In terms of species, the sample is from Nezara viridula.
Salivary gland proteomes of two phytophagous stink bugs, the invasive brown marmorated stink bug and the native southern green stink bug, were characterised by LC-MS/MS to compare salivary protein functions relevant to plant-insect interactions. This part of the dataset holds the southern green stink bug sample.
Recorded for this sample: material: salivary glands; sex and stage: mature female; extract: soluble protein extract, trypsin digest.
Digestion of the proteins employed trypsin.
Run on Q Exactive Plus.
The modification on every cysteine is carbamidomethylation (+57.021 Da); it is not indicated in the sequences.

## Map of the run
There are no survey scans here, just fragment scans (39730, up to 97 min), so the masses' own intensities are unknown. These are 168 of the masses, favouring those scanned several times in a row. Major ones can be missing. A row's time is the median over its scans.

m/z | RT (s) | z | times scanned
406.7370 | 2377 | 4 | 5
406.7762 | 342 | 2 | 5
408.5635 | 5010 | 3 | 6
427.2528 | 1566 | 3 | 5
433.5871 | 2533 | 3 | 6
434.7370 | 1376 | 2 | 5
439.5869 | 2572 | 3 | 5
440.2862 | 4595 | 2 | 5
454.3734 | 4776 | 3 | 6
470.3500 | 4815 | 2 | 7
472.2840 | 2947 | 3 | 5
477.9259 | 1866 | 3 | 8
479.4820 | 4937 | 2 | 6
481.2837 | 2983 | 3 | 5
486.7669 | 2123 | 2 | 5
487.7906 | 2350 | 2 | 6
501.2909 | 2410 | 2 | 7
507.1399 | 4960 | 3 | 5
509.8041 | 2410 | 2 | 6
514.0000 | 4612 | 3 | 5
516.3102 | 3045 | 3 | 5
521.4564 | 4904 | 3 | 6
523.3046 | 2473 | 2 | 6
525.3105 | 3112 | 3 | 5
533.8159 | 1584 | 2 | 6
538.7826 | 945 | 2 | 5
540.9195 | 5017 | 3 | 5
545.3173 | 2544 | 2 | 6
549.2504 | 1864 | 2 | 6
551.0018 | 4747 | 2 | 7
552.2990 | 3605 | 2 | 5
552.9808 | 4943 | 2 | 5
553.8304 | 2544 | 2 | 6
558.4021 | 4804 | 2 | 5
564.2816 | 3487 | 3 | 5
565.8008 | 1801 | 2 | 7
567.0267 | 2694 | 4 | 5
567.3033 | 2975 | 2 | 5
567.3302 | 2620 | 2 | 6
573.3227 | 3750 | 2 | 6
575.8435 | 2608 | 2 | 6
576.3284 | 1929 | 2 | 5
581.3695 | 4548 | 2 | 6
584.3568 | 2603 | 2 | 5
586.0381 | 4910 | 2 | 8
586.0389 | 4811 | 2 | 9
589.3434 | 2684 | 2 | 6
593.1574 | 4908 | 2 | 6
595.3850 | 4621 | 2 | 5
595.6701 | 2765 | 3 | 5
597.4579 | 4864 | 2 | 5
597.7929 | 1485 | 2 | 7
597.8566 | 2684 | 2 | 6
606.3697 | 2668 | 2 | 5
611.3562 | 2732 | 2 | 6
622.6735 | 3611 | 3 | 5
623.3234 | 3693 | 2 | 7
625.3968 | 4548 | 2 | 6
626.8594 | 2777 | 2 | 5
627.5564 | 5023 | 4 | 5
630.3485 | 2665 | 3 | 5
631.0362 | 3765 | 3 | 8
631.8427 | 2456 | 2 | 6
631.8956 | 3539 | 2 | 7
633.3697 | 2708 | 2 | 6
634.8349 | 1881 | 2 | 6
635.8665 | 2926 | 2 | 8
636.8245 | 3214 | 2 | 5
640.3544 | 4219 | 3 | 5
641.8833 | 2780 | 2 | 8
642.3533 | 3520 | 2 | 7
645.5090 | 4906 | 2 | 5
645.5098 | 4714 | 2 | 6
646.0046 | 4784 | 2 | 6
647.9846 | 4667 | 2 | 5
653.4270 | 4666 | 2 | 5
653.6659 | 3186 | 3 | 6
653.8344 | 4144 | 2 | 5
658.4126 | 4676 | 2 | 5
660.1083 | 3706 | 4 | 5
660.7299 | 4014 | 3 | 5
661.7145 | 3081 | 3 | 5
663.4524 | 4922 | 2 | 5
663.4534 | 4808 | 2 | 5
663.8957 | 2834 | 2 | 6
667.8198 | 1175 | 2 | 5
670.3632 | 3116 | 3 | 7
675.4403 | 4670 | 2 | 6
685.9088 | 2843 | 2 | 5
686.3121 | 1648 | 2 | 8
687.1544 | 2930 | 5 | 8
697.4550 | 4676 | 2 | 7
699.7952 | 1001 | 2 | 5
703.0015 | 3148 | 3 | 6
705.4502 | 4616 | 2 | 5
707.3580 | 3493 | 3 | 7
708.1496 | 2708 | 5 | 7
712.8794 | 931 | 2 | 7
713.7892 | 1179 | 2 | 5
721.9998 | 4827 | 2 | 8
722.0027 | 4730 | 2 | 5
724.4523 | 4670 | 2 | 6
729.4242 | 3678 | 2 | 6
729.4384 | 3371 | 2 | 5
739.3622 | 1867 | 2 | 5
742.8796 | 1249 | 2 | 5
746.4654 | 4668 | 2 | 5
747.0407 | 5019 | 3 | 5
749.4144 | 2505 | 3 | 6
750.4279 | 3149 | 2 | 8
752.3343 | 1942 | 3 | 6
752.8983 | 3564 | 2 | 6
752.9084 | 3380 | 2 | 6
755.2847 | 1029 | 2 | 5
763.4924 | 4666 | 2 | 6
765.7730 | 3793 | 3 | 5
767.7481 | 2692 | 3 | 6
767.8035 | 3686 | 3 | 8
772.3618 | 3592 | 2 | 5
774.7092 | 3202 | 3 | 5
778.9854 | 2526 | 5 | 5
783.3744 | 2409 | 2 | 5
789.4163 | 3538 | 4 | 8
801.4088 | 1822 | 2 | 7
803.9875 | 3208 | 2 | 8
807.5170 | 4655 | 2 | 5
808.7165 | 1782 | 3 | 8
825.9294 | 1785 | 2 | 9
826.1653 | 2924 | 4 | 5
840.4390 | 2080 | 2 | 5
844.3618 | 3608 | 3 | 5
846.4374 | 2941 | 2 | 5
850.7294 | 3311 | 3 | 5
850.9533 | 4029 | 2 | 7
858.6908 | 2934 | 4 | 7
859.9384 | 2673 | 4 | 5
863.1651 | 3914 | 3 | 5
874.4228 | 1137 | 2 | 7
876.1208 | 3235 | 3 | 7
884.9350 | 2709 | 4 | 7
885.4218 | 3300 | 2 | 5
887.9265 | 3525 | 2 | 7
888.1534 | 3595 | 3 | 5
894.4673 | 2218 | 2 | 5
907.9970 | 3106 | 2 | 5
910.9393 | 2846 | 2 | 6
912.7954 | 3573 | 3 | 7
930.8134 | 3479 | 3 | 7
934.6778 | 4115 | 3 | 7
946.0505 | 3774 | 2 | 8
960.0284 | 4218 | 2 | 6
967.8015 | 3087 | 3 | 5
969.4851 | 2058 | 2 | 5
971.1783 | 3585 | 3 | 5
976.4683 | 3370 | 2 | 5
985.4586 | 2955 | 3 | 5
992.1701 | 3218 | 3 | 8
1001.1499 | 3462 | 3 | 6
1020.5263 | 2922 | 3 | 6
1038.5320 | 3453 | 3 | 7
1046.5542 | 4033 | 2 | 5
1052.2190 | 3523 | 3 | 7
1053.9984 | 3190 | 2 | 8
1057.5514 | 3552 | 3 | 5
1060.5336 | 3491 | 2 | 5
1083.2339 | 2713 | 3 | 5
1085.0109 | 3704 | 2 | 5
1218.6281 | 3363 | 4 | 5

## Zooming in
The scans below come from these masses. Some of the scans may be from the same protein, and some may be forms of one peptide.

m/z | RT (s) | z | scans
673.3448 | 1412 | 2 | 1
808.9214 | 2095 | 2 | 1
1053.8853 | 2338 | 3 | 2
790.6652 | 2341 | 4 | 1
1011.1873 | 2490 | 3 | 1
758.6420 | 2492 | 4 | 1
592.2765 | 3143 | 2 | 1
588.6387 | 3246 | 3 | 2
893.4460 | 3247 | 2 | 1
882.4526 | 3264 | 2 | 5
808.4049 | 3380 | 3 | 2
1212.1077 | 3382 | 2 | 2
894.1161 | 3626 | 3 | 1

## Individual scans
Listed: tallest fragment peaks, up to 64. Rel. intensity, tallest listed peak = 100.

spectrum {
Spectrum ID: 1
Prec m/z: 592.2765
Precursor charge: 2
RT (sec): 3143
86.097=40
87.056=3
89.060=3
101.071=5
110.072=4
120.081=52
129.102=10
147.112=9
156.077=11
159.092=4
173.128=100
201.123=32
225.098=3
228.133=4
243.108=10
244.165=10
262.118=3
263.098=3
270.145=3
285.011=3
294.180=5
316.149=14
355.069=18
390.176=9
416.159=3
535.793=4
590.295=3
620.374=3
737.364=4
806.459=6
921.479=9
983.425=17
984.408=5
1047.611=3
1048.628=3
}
Best candidate: not identified

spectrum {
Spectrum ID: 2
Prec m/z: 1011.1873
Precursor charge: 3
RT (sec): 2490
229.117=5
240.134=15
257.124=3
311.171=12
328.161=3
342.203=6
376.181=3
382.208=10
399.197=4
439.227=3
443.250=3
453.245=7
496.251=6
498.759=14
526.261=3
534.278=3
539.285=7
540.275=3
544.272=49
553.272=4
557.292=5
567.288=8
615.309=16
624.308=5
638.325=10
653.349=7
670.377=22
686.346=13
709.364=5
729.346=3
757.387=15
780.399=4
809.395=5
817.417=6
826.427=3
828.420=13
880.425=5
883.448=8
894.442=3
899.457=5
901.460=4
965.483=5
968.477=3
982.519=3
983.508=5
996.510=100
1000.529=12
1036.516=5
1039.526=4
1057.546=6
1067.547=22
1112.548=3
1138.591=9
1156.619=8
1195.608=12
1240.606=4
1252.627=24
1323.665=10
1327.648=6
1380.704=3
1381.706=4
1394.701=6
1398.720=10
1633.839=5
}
Best candidate: DLITNISSGVGVGGGAPAAAAGGAAPAAAAAPAGGDK (0.99)
From: Large ribosomal subunit protein P1 (NEZAVI_LOCUS7586, A0A9P0MP78)
Labelled peaks:
229.117 b2+
240.134 APA internal
257.124 AAGG internal
311.171 APAA internal
342.203 b3+
376.181 y4+
382.208 PAAAA internal
439.227 PAAAAG internal
443.250 b4+
453.245 PAAAAA internal
498.759 y12++
526.261 y6-H2O+
534.278 y13++
539.285 b5-H2O+
544.272 y6+
557.292 b5+
615.309 y7+
653.349 b6-NH3+
670.377 b6+
686.346 y8+
757.387 y9+
817.417 y21++
826.427 b8-H2O+
828.420 y10+
883.448 b9-H2O+
899.457 y11+
901.460 b9+
982.519 b10-H2O+
983.508 b10-NH3+
996.510 y12+
1000.529 b10+
1057.546 b11+
1067.547 y13+
1138.591 y14+
1156.619 b12+
1195.608 y15+
1252.627 y16+
1323.665 y17+
1380.704 b16-H2O+
1381.706 b16-NH3+
1394.701 y18+
1398.720 b16+
1633.839 y21+

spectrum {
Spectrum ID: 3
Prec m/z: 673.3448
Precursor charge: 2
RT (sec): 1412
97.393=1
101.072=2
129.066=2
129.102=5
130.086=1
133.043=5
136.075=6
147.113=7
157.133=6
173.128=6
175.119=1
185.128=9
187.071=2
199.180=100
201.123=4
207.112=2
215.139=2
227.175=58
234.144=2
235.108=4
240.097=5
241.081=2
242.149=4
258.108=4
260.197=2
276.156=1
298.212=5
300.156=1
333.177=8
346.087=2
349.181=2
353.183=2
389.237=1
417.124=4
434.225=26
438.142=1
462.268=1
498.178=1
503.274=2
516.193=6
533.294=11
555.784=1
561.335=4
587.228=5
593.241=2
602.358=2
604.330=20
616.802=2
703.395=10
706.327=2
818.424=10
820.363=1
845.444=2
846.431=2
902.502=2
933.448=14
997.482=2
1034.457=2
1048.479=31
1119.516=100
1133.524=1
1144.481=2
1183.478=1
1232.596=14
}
Best candidate: ILADDDVAVTGEK (0.99)
From: Large ribosomal subunit protein P1 (NEZAVI_LOCUS7586, A0A9P0MP78)
Labelled peaks:
129.102 y1-H2O+
130.086 y1-NH3+
147.113 y1+
157.133 LA-CO internal
173.128 VT-CO internal
185.128 LA internal
187.071 AD internal
199.180 a2+
201.123 VT internal
227.175 b2+
276.156 y2+
298.212 b3+
300.156 LAD internal
333.177 y3+
346.087 DDD internal
417.124 ADDD internal
434.225 y4+
533.294 y5+
604.330 y6+
616.802 y12++
703.395 y7+
818.424 y8+
933.448 y9+
1048.479 y10+
1119.516 y11+
1232.596 y12+

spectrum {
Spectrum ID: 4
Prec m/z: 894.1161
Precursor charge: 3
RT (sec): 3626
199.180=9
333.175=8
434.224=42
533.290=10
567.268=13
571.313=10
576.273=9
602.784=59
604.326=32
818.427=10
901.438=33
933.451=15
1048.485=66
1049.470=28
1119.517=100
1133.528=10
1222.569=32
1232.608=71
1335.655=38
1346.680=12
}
Compared with scan 3, this peptide measures about 1334.65 Da heavier. Recurring here: scan 3's y4+, y5+, y6+, y8+, y9+, y10+, y11+ and y12+.
Best candidate: (ac)-SKAELACVYSALILADDDVAVTGEK (0.98)
From: Large ribosomal subunit protein P1 (NEZAVI_LOCUS7586, A0A9P0MP78)
Labelled peaks:
333.175 y3+
434.224 y4+
533.290 y5+
567.268 b10-H2O++
571.313 b5+
576.273 b10++
602.784 b11-H2O++
604.326 y6+
818.427 y8+
901.438 b8+
933.451 y9+
1048.485 y10+
1119.517 y11+
1133.528 b10-H2O+
1222.569 b11+
1232.608 y12+
1335.655 b12+

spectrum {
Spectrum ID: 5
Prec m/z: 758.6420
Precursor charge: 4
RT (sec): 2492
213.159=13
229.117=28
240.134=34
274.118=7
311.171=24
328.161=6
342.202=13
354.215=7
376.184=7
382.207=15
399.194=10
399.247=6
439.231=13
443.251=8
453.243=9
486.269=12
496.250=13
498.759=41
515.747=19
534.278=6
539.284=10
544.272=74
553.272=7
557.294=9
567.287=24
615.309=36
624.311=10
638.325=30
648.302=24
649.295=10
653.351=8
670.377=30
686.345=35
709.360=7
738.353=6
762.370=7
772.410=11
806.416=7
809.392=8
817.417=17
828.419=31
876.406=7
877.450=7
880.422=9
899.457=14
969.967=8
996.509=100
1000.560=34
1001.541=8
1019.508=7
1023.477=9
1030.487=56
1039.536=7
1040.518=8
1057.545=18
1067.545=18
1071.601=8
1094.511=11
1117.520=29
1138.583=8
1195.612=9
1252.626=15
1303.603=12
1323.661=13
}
The same neutral mass as scan 2, at another charge and at about the same time. The peaks in common include scan 2's y12++, y13+, y13++, y14+, y15+, y16+, y17+ and y21++.
Best candidate: DLITNISSGVGVGGGAPAAAAGGAAPAAAAAPAGGDK (0.99)
From: Large ribosomal subunit protein P1 (NEZAVI_LOCUS7586, A0A9P0MP78)
Labelled peaks:
229.117 b2+
240.134 APA internal
311.171 APAA internal
342.202 b3+
376.184 y4+
382.207 PAAAA internal
439.231 PAAAAG internal
443.251 b4+
453.243 PAAAAA internal
498.759 y12++
534.278 y13++
539.284 b5-H2O+
544.272 y6+
557.294 b5+
615.309 y7+
653.351 b6-NH3+
670.377 b6+
686.345 y8+
817.417 y21++
828.419 y10+
899.457 y11+
996.509 y12+
1039.536 b11-H2O+
1040.518 b11-NH3+
1057.545 b11+
1067.545 y13+
1138.583 y14+
1195.612 y15+
1252.626 y16+
1323.661 y17+

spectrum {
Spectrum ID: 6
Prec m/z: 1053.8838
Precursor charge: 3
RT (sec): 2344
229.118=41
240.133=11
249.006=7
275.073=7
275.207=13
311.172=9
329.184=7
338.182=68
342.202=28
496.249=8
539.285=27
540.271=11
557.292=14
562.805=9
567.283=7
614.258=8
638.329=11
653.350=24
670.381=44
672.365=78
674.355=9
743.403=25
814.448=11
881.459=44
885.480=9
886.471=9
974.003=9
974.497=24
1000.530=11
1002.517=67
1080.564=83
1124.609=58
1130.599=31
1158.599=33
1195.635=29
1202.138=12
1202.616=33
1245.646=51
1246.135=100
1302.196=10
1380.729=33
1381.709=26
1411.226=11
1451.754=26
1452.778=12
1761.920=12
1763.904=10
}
Against scan 2, this peptide measures about 128.09 Da heavier. Shared peaks include scan 2's b2+, b3+, b5+, b6+ and b10+. Shifted by that mass: that scan's y6+ to 672.365 (y7+ here), y7+ to 743.403 (y8+ here), y8+ to 814.448 (y9+ here), y9+ to 885.480 (y10+ here), y12+ to 1124.609 (y13+ here).
Best candidate: DLITNISSGVGVGGGAPAAAAGGAAPAAAAAPAGGDKK (0.99)
From: Large ribosomal subunit protein P1 (NEZAVI_LOCUS7586, A0A9P0MP78)
Labelled peaks:
229.118 b2+
240.133 APA internal
275.207 y2+
311.172 APAA internal
329.184 ITN internal
342.202 b3+
539.285 b5-H2O+
540.271 b5-NH3+
557.292 b5+
562.805 y13++
653.350 b6-NH3+
670.381 b6+
672.365 y7+
743.403 y8+
814.448 y9+
881.459 y22++
885.480 y10+
974.003 y25++
1000.530 b10+
1002.517 y26++
1080.564 y28++
1124.609 y13+
1158.599 y30++
1195.635 y14+
1202.138 y31++
1245.646 y32++
1302.196 y33++
1380.729 y17+
1381.709 b16-NH3+
1451.754 y18+
1761.920 y22+

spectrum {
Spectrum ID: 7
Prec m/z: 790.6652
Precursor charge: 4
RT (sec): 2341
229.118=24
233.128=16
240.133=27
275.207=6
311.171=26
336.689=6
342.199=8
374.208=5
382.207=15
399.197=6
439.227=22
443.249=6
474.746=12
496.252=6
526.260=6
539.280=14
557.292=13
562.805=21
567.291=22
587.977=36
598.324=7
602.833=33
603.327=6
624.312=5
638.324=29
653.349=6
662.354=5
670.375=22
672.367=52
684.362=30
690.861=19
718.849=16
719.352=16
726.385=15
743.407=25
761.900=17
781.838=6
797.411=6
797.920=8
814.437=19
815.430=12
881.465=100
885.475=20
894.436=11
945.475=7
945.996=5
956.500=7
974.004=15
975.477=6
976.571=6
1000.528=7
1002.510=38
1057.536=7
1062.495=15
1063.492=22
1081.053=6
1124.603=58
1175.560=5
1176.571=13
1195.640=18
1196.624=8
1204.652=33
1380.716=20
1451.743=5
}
Same neutral mass as scan 6, at another charge and at about the same time. Shared peaks include that scan's y13+, y13++, y14+, y17+, y18+, y22++, y25++ and y26++.
Best candidate: DLITNISSGVGVGGGAPAAAAGGAAPAAAAAPAGGDKK (0.99)
From: Large ribosomal subunit protein P1 (NEZAVI_LOCUS7586, A0A9P0MP78)
Labelled peaks:
229.118 b2+
240.133 APA internal
275.207 y2+
311.171 APAA internal
336.689 y7++
342.199 b3+
382.207 PAAAA internal
439.227 PAAAAG internal
443.249 b4+
526.260 PAGGDK internal
539.280 b5-H2O+
557.292 b5+
562.805 y13++
587.977 y22+++
598.324 y14++
653.349 b6-NH3+
662.354 y16++
670.375 b6+
672.367 y7+
690.861 y17++
726.385 y18++
743.407 y8+
761.900 y19++
797.411 y20++
814.437 y9+
881.465 y22++
885.475 y10+
974.004 y25++
1000.528 b10+
1002.510 y26++
1057.536 b11+
1124.603 y13+
1195.640 y14+
1196.624 b13-NH3+
1380.716 y17+
1451.743 y18+

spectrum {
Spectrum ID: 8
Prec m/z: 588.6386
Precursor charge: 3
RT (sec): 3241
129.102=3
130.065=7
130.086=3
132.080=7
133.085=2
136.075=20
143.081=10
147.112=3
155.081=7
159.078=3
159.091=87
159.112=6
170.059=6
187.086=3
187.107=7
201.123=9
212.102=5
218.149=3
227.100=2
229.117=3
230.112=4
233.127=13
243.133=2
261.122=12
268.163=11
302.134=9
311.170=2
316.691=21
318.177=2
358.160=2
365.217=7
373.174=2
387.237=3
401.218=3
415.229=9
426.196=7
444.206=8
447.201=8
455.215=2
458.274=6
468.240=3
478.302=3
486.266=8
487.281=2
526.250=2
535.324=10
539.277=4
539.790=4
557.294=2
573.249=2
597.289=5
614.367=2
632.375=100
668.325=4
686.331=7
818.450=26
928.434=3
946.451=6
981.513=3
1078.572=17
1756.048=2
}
Best candidate: AASVDIEPYWPGLFAK (0.99)
From: Large ribosomal subunit protein P1 (NEZAVI_LOCUS7586, A0A9P0MP78)
Labelled peaks:
129.102 y1-H2O+
130.086 y1-NH3+
136.075 Y immonium
143.081 b2+
147.112 y1+
155.081 PG internal
159.078 AS internal
159.091 W immonium
159.112 SV-CO internal
187.107 SV internal
201.123 y2-NH3+
212.102 b3-H2O+
218.149 y2+
227.100 EP internal
229.117 DI internal
230.112 b3+
233.127 PY-CO internal
243.133 IE internal
261.122 PY internal
268.163 y5++
302.134 SVD internal
311.170 b4-H2O+
316.691 y6++
318.177 GLF internal
358.160 DIE internal
365.217 y3+
401.218 y7-NH3++
426.196 b5-H2O+
444.206 b5+
447.201 PYW internal
455.215 DIEP internal
478.302 y4+
486.266 PGLFA internal
535.324 y5+
539.277 b6-H2O+
539.790 y9++
557.294 b6+
632.375 y6+
668.325 b7-H2O+
686.331 b7+
818.450 y7+
928.434 b9-H2O+
946.451 b9+
981.513 y8+
1078.572 y9+

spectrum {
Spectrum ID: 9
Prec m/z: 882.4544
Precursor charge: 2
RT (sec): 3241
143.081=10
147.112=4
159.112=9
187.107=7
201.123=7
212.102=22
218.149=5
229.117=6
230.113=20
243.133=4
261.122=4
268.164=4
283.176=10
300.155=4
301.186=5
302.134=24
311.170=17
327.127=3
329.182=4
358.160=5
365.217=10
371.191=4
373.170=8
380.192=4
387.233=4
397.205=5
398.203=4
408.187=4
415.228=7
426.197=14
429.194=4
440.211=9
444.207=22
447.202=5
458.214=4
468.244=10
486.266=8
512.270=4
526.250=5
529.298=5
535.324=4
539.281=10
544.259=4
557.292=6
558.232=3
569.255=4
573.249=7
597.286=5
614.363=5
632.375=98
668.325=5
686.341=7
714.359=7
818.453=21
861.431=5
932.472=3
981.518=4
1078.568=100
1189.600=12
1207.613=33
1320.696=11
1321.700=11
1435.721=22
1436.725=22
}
Same neutral mass as scan 8, at another charge and at about the same time. Shared peaks include scan 8's y1+, y2+, y3+, y5+, y6+, y7+, y8+ and y9+.
Best candidate: AASVDIEPYWPGLFAK (0.99)
From: Large ribosomal subunit protein P1 (NEZAVI_LOCUS7586, A0A9P0MP78)
Labelled peaks:
143.081 b2+
147.112 y1+
159.112 SV-CO internal
187.107 SV internal
201.123 y2-NH3+
212.102 b3-H2O+
218.149 y2+
229.117 DI internal
230.113 b3+
243.133 IE internal
261.122 PY internal
268.164 PGL internal
301.186 a4+
302.134 SVD internal
311.170 b4-H2O+
329.182 b4+
358.160 DIE internal
365.217 y3+
373.170 ASVD internal
426.197 b5-H2O+
444.207 b5+
447.202 PYW internal
529.298 a6+
535.324 y5+
539.281 b6-H2O+
557.292 b6+
632.375 y6+
668.325 b7-H2O+
714.359 PYWPGL internal
818.453 y7+
981.518 y8+
1078.568 y9+
1189.600 y10-H2O+
1207.613 y10+
1320.696 y11+
1321.700 y11+ 13C
1435.721 y12+
1436.725 y12+ 13C

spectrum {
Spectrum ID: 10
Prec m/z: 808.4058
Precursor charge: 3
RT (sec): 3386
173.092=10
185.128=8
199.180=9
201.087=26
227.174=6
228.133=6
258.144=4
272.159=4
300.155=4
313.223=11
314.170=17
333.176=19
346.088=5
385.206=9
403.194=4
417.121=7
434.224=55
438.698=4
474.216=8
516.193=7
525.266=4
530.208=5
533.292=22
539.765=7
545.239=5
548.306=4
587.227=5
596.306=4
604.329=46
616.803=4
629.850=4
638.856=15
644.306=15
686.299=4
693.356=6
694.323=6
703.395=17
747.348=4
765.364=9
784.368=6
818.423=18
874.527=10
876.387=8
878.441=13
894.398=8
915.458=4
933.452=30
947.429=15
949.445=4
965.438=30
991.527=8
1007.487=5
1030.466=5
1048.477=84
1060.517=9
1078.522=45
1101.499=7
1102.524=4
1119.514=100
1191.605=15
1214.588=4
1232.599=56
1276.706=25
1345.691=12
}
Relative to scan 3, this peptide measures about 1077.52 Da heavier. Recurring here: that scan's y6+, y7+, y8+, y9+, y10+, y11+, y12+ and y12++.
Best candidate: AELACVYSALILADDDVAVTGEK (0.99)
From: Large ribosomal subunit protein P1 (NEZAVI_LOCUS7586, A0A9P0MP78)
Labelled peaks:
173.092 a2+
185.128 LA internal
199.180 LI-CO internal
201.087 b2+
227.174 LI internal
258.144 y2-H2O+
272.159 SAL internal
300.155 LAD internal
314.170 b3+
333.176 y3+
346.088 DDD internal
385.206 b4+
434.224 y4+
533.292 y5+
545.239 b5+
604.329 y6+
616.803 y12++
644.306 b6+
703.395 y7+
818.423 y8+
876.387 b8-H2O+
894.398 b8+
933.452 y9+
947.429 b9-H2O+
965.438 b9+
1030.466 y10-H2O+
1048.477 y10+
1060.517 b10-H2O+
1078.522 b10+
1101.499 y11-H2O+
1119.514 y11+
1191.605 b11+
1214.588 y12-H2O+
1232.599 y12+
1345.691 y13+

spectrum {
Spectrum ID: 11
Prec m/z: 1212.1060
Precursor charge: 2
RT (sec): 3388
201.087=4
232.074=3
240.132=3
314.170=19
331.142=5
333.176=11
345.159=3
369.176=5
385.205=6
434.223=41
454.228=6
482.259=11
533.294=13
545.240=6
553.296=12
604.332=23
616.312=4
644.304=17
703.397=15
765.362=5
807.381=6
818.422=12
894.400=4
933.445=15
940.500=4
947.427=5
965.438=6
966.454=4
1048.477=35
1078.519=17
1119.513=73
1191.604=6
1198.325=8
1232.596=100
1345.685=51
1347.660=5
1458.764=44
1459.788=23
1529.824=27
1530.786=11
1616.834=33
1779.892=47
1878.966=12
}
Same neutral mass as scan 10, in a different charge state and at about the same time. Recurring here: that scan's y6+, y7+, y8+, y9+, y10+, y11+, y12+ and y13+.
Best candidate: AELACVYSALILADDDVAVTGEK (0.99)
From: Large ribosomal subunit protein P1 (NEZAVI_LOCUS7586, A0A9P0MP78)
Labelled peaks:
201.087 b2+
232.074 AC internal
314.170 b3+
331.142 ACV internal
333.176 y3+
345.159 LAC internal
385.205 b4+
434.223 y4+
533.294 y5+
545.240 b5+
604.332 y6+
616.312 a6+
644.304 b6+
703.397 y7+
818.422 y8+
894.400 b8+
933.445 y9+
947.427 b9-H2O+
965.438 b9+
1048.477 y10+
1078.519 b10+
1119.513 y11+
1191.604 b11+
1232.596 y12+
1345.685 y13+
1458.764 y14+
1616.834 y16+
1779.892 y17+
1878.966 y18+

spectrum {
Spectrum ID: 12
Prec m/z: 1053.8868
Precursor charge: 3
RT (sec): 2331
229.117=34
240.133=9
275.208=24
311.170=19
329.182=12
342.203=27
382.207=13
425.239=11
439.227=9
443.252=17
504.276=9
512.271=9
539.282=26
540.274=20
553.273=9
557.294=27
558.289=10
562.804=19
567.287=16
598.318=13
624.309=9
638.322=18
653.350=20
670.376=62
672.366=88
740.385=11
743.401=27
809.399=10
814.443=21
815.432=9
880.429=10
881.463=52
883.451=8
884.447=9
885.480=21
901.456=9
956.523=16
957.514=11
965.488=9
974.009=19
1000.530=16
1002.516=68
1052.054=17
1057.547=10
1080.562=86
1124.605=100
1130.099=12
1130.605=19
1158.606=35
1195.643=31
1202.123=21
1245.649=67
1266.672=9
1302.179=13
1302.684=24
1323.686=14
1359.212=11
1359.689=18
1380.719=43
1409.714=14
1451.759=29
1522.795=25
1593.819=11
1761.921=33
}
Same neutral mass as scan 7, in a different charge state and at about the same time. Recurring here: that scan's y13++, y14+, y14++, y17+, y18+, y22++, y25++ and y26++.
Best candidate: DLITNISSGVGVGGGAPAAAAGGAAPAAAAAPAGGDKK (0.99)
From: Large ribosomal subunit protein P1 (NEZAVI_LOCUS7586, A0A9P0MP78)
Labelled peaks:
229.117 b2+
240.133 APA internal
275.208 y2+
311.170 APAA internal
329.182 ITN internal
342.203 b3+
382.207 PAAAA internal
425.239 b4-H2O+
439.227 PAAAAG internal
443.252 b4+
504.276 y5+
539.282 b5-H2O+
540.274 b5-NH3+
557.294 b5+
558.289 y6-NH3+
562.804 y13++
598.318 y14++
653.350 b6-NH3+
670.376 b6+
672.366 y7+
740.385 b7-NH3+
743.401 y8+
814.443 y9+
881.463 y22++
883.451 b9-H2O+
884.447 b9-NH3+
885.480 y10+
901.456 b9+
956.523 y11+
965.488 y25-NH3++
974.009 y25++
1000.530 b10+
1002.516 y26++
1052.054 y27++
1057.547 b11+
1080.562 y28++
1124.605 y13+
1130.099 y29++
1130.605 y29++ 13C
1158.606 y30++
1195.643 y14+
1202.123 y31++
1245.649 y32++
1266.672 y15+
1302.179 y33++
1302.684 y33++ 13C
1323.686 y16+
1359.212 y34++
1380.719 y17+
1409.714 y35++
1451.759 y18+
1522.795 y19+
1593.819 y20+
1761.921 y22+

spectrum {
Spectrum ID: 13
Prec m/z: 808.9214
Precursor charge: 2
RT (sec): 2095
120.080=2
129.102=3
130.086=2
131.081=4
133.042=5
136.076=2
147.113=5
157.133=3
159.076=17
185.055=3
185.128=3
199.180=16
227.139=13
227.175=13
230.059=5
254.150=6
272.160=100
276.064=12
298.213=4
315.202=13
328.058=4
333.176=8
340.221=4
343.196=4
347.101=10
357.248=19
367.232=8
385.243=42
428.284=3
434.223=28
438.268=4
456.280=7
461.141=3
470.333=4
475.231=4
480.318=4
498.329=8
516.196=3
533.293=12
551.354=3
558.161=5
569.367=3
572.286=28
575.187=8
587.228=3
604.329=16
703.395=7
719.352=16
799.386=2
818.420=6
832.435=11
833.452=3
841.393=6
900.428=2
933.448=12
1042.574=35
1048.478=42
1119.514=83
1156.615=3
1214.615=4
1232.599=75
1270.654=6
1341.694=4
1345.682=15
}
Against scan 3, the neutral mass is about 271.15 Da heavier. The peaks in common include that scan's y5+, y6+, y7+, y8+, y9+, y10+, y11+ and y12+. Moved by the same mass: scan 3's b2+ to 498.329 (b5+ here), b3+ to 569.367 (b6+ here).
Best candidate: SALILADDDVAVTGEK (0.99)
From: Large ribosomal subunit protein P1 (NEZAVI_LOCUS7586, A0A9P0MP78)
Labelled peaks:
129.102 y1-H2O+
130.086 y1-NH3+
131.081 a2+
147.113 y1+
157.133 AL-CO internal
159.076 b2+
185.128 AL internal
199.180 LI-CO internal
227.175 LI internal
254.150 b3-H2O+
272.160 b3+
298.213 ALI internal
333.176 y3+
357.248 a4+
367.232 b4-H2O+
385.243 b4+
434.223 y4+
470.333 a5+
480.318 b5-H2O+
498.329 b5+
533.293 y5+
551.354 b6-H2O+
569.367 b6+
604.329 y6+
703.395 y7+
818.420 y8+
933.448 y9+
1048.478 y10+
1119.514 y11+
1232.599 y12+
1341.694 b14+
1345.682 y13+

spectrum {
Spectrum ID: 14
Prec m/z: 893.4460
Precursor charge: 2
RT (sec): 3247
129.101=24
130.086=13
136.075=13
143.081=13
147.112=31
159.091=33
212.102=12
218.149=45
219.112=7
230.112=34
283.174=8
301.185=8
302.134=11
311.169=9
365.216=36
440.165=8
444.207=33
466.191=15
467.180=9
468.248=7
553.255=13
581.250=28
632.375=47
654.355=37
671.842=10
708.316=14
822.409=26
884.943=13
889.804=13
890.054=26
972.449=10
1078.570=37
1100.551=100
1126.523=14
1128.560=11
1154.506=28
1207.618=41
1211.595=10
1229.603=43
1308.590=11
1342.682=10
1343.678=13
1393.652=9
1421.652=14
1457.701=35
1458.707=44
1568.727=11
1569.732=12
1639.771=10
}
Relative to scan 9, the neutral mass is about 21.98 Da heavier. Shared peaks include scan 9's b2+, b3+, b5+, y1+, y2+, y3+, y6+ and y9+. Moved by the same mass: scan 9's y10+ to 1229.603, y11+ to 1342.682, y12+ to 1457.701.
Best candidate: AASVDIEPYWPGLFAK + a sodium ion in place of a proton (+21.982 Da) (site open) (0.90)
From: Large ribosomal subunit protein P1 (NEZAVI_LOCUS7586, A0A9P0MP78)
Labelled peaks:
129.101 y1-H2O+
130.086 y1-NH3+
136.075 Y immonium
143.081 b2+
147.112 y1+
159.091 W immonium
212.102 b3-H2O+
218.149 y2+
219.112 FA internal
230.112 b3+
302.134 SVD internal
311.169 b4-H2O+
365.216 y3+
444.207 b5+
632.375 y6+
671.842 y11++
708.316 b7+
822.409 y14++
1078.570 y9+
1154.506 b10+
1211.595 y10-H2O+
1229.603 y10+
1308.590 b12+
1342.682 y11+
1343.678 y11+ 13C
1421.652 b13+
1457.701 y12+
1458.707 y12+ 13C
1568.727 b14+
1569.732 b14+ 13C
1639.771 b15+

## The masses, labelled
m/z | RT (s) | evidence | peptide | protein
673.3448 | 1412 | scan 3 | ILADDDVAVTGEK | Large ribosomal subunit protein P1 (A0A9P0MP78)
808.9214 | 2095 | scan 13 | SALILADDDVAVTGEK | Large ribosomal subunit protein P1 (A0A9P0MP78)
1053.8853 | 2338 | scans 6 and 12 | DLITNISSGVGVGGGAPAAAAGGAAPAAAAAPAGGDKK | Large ribosomal subunit protein P1 (A0A9P0MP78)
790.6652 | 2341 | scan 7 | DLITNISSGVGVGGGAPAAAAGGAAPAAAAAPAGGDKK | Large ribosomal subunit protein P1 (A0A9P0MP78)
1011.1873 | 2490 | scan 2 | DLITNISSGVGVGGGAPAAAAGGAAPAAAAAPAGGDK | Large ribosomal subunit protein P1 (A0A9P0MP78)
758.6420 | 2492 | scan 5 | DLITNISSGVGVGGGAPAAAAGGAAPAAAAAPAGGDK | Large ribosomal subunit protein P1 (A0A9P0MP78)
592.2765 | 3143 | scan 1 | unknown | -
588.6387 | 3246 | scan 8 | AASVDIEPYWPGLFAK | Large ribosomal subunit protein P1 (A0A9P0MP78)
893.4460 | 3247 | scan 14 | AASVDIEPYWPGLFAK with a sodium ion in place of a proton (+21.982 Da); the site is not settled | Large ribosomal subunit protein P1 (A0A9P0MP78)
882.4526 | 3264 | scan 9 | AASVDIEPYWPGLFAK | Large ribosomal subunit protein P1 (A0A9P0MP78)
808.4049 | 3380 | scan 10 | AELACVYSALILADDDVAVTGEK | Large ribosomal subunit protein P1 (A0A9P0MP78)
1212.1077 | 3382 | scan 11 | AELACVYSALILADDDVAVTGEK | Large ribosomal subunit protein P1 (A0A9P0MP78)
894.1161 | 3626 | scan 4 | (ac)-SKAELACVYSALILADDDVAVTGEK | Large ribosomal subunit protein P1 (A0A9P0MP78)

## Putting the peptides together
- Scans 2, 3, 4, 5, 6, 7, 8, 9, 10, 11, 12, 13 and 14: 7 peptides of Large ribosomal subunit protein P1 (NEZAVI_LOCUS7586, A0A9P0MP78). These scans cover residues 2-26, 33-48 and 57-94 of its 117 residues.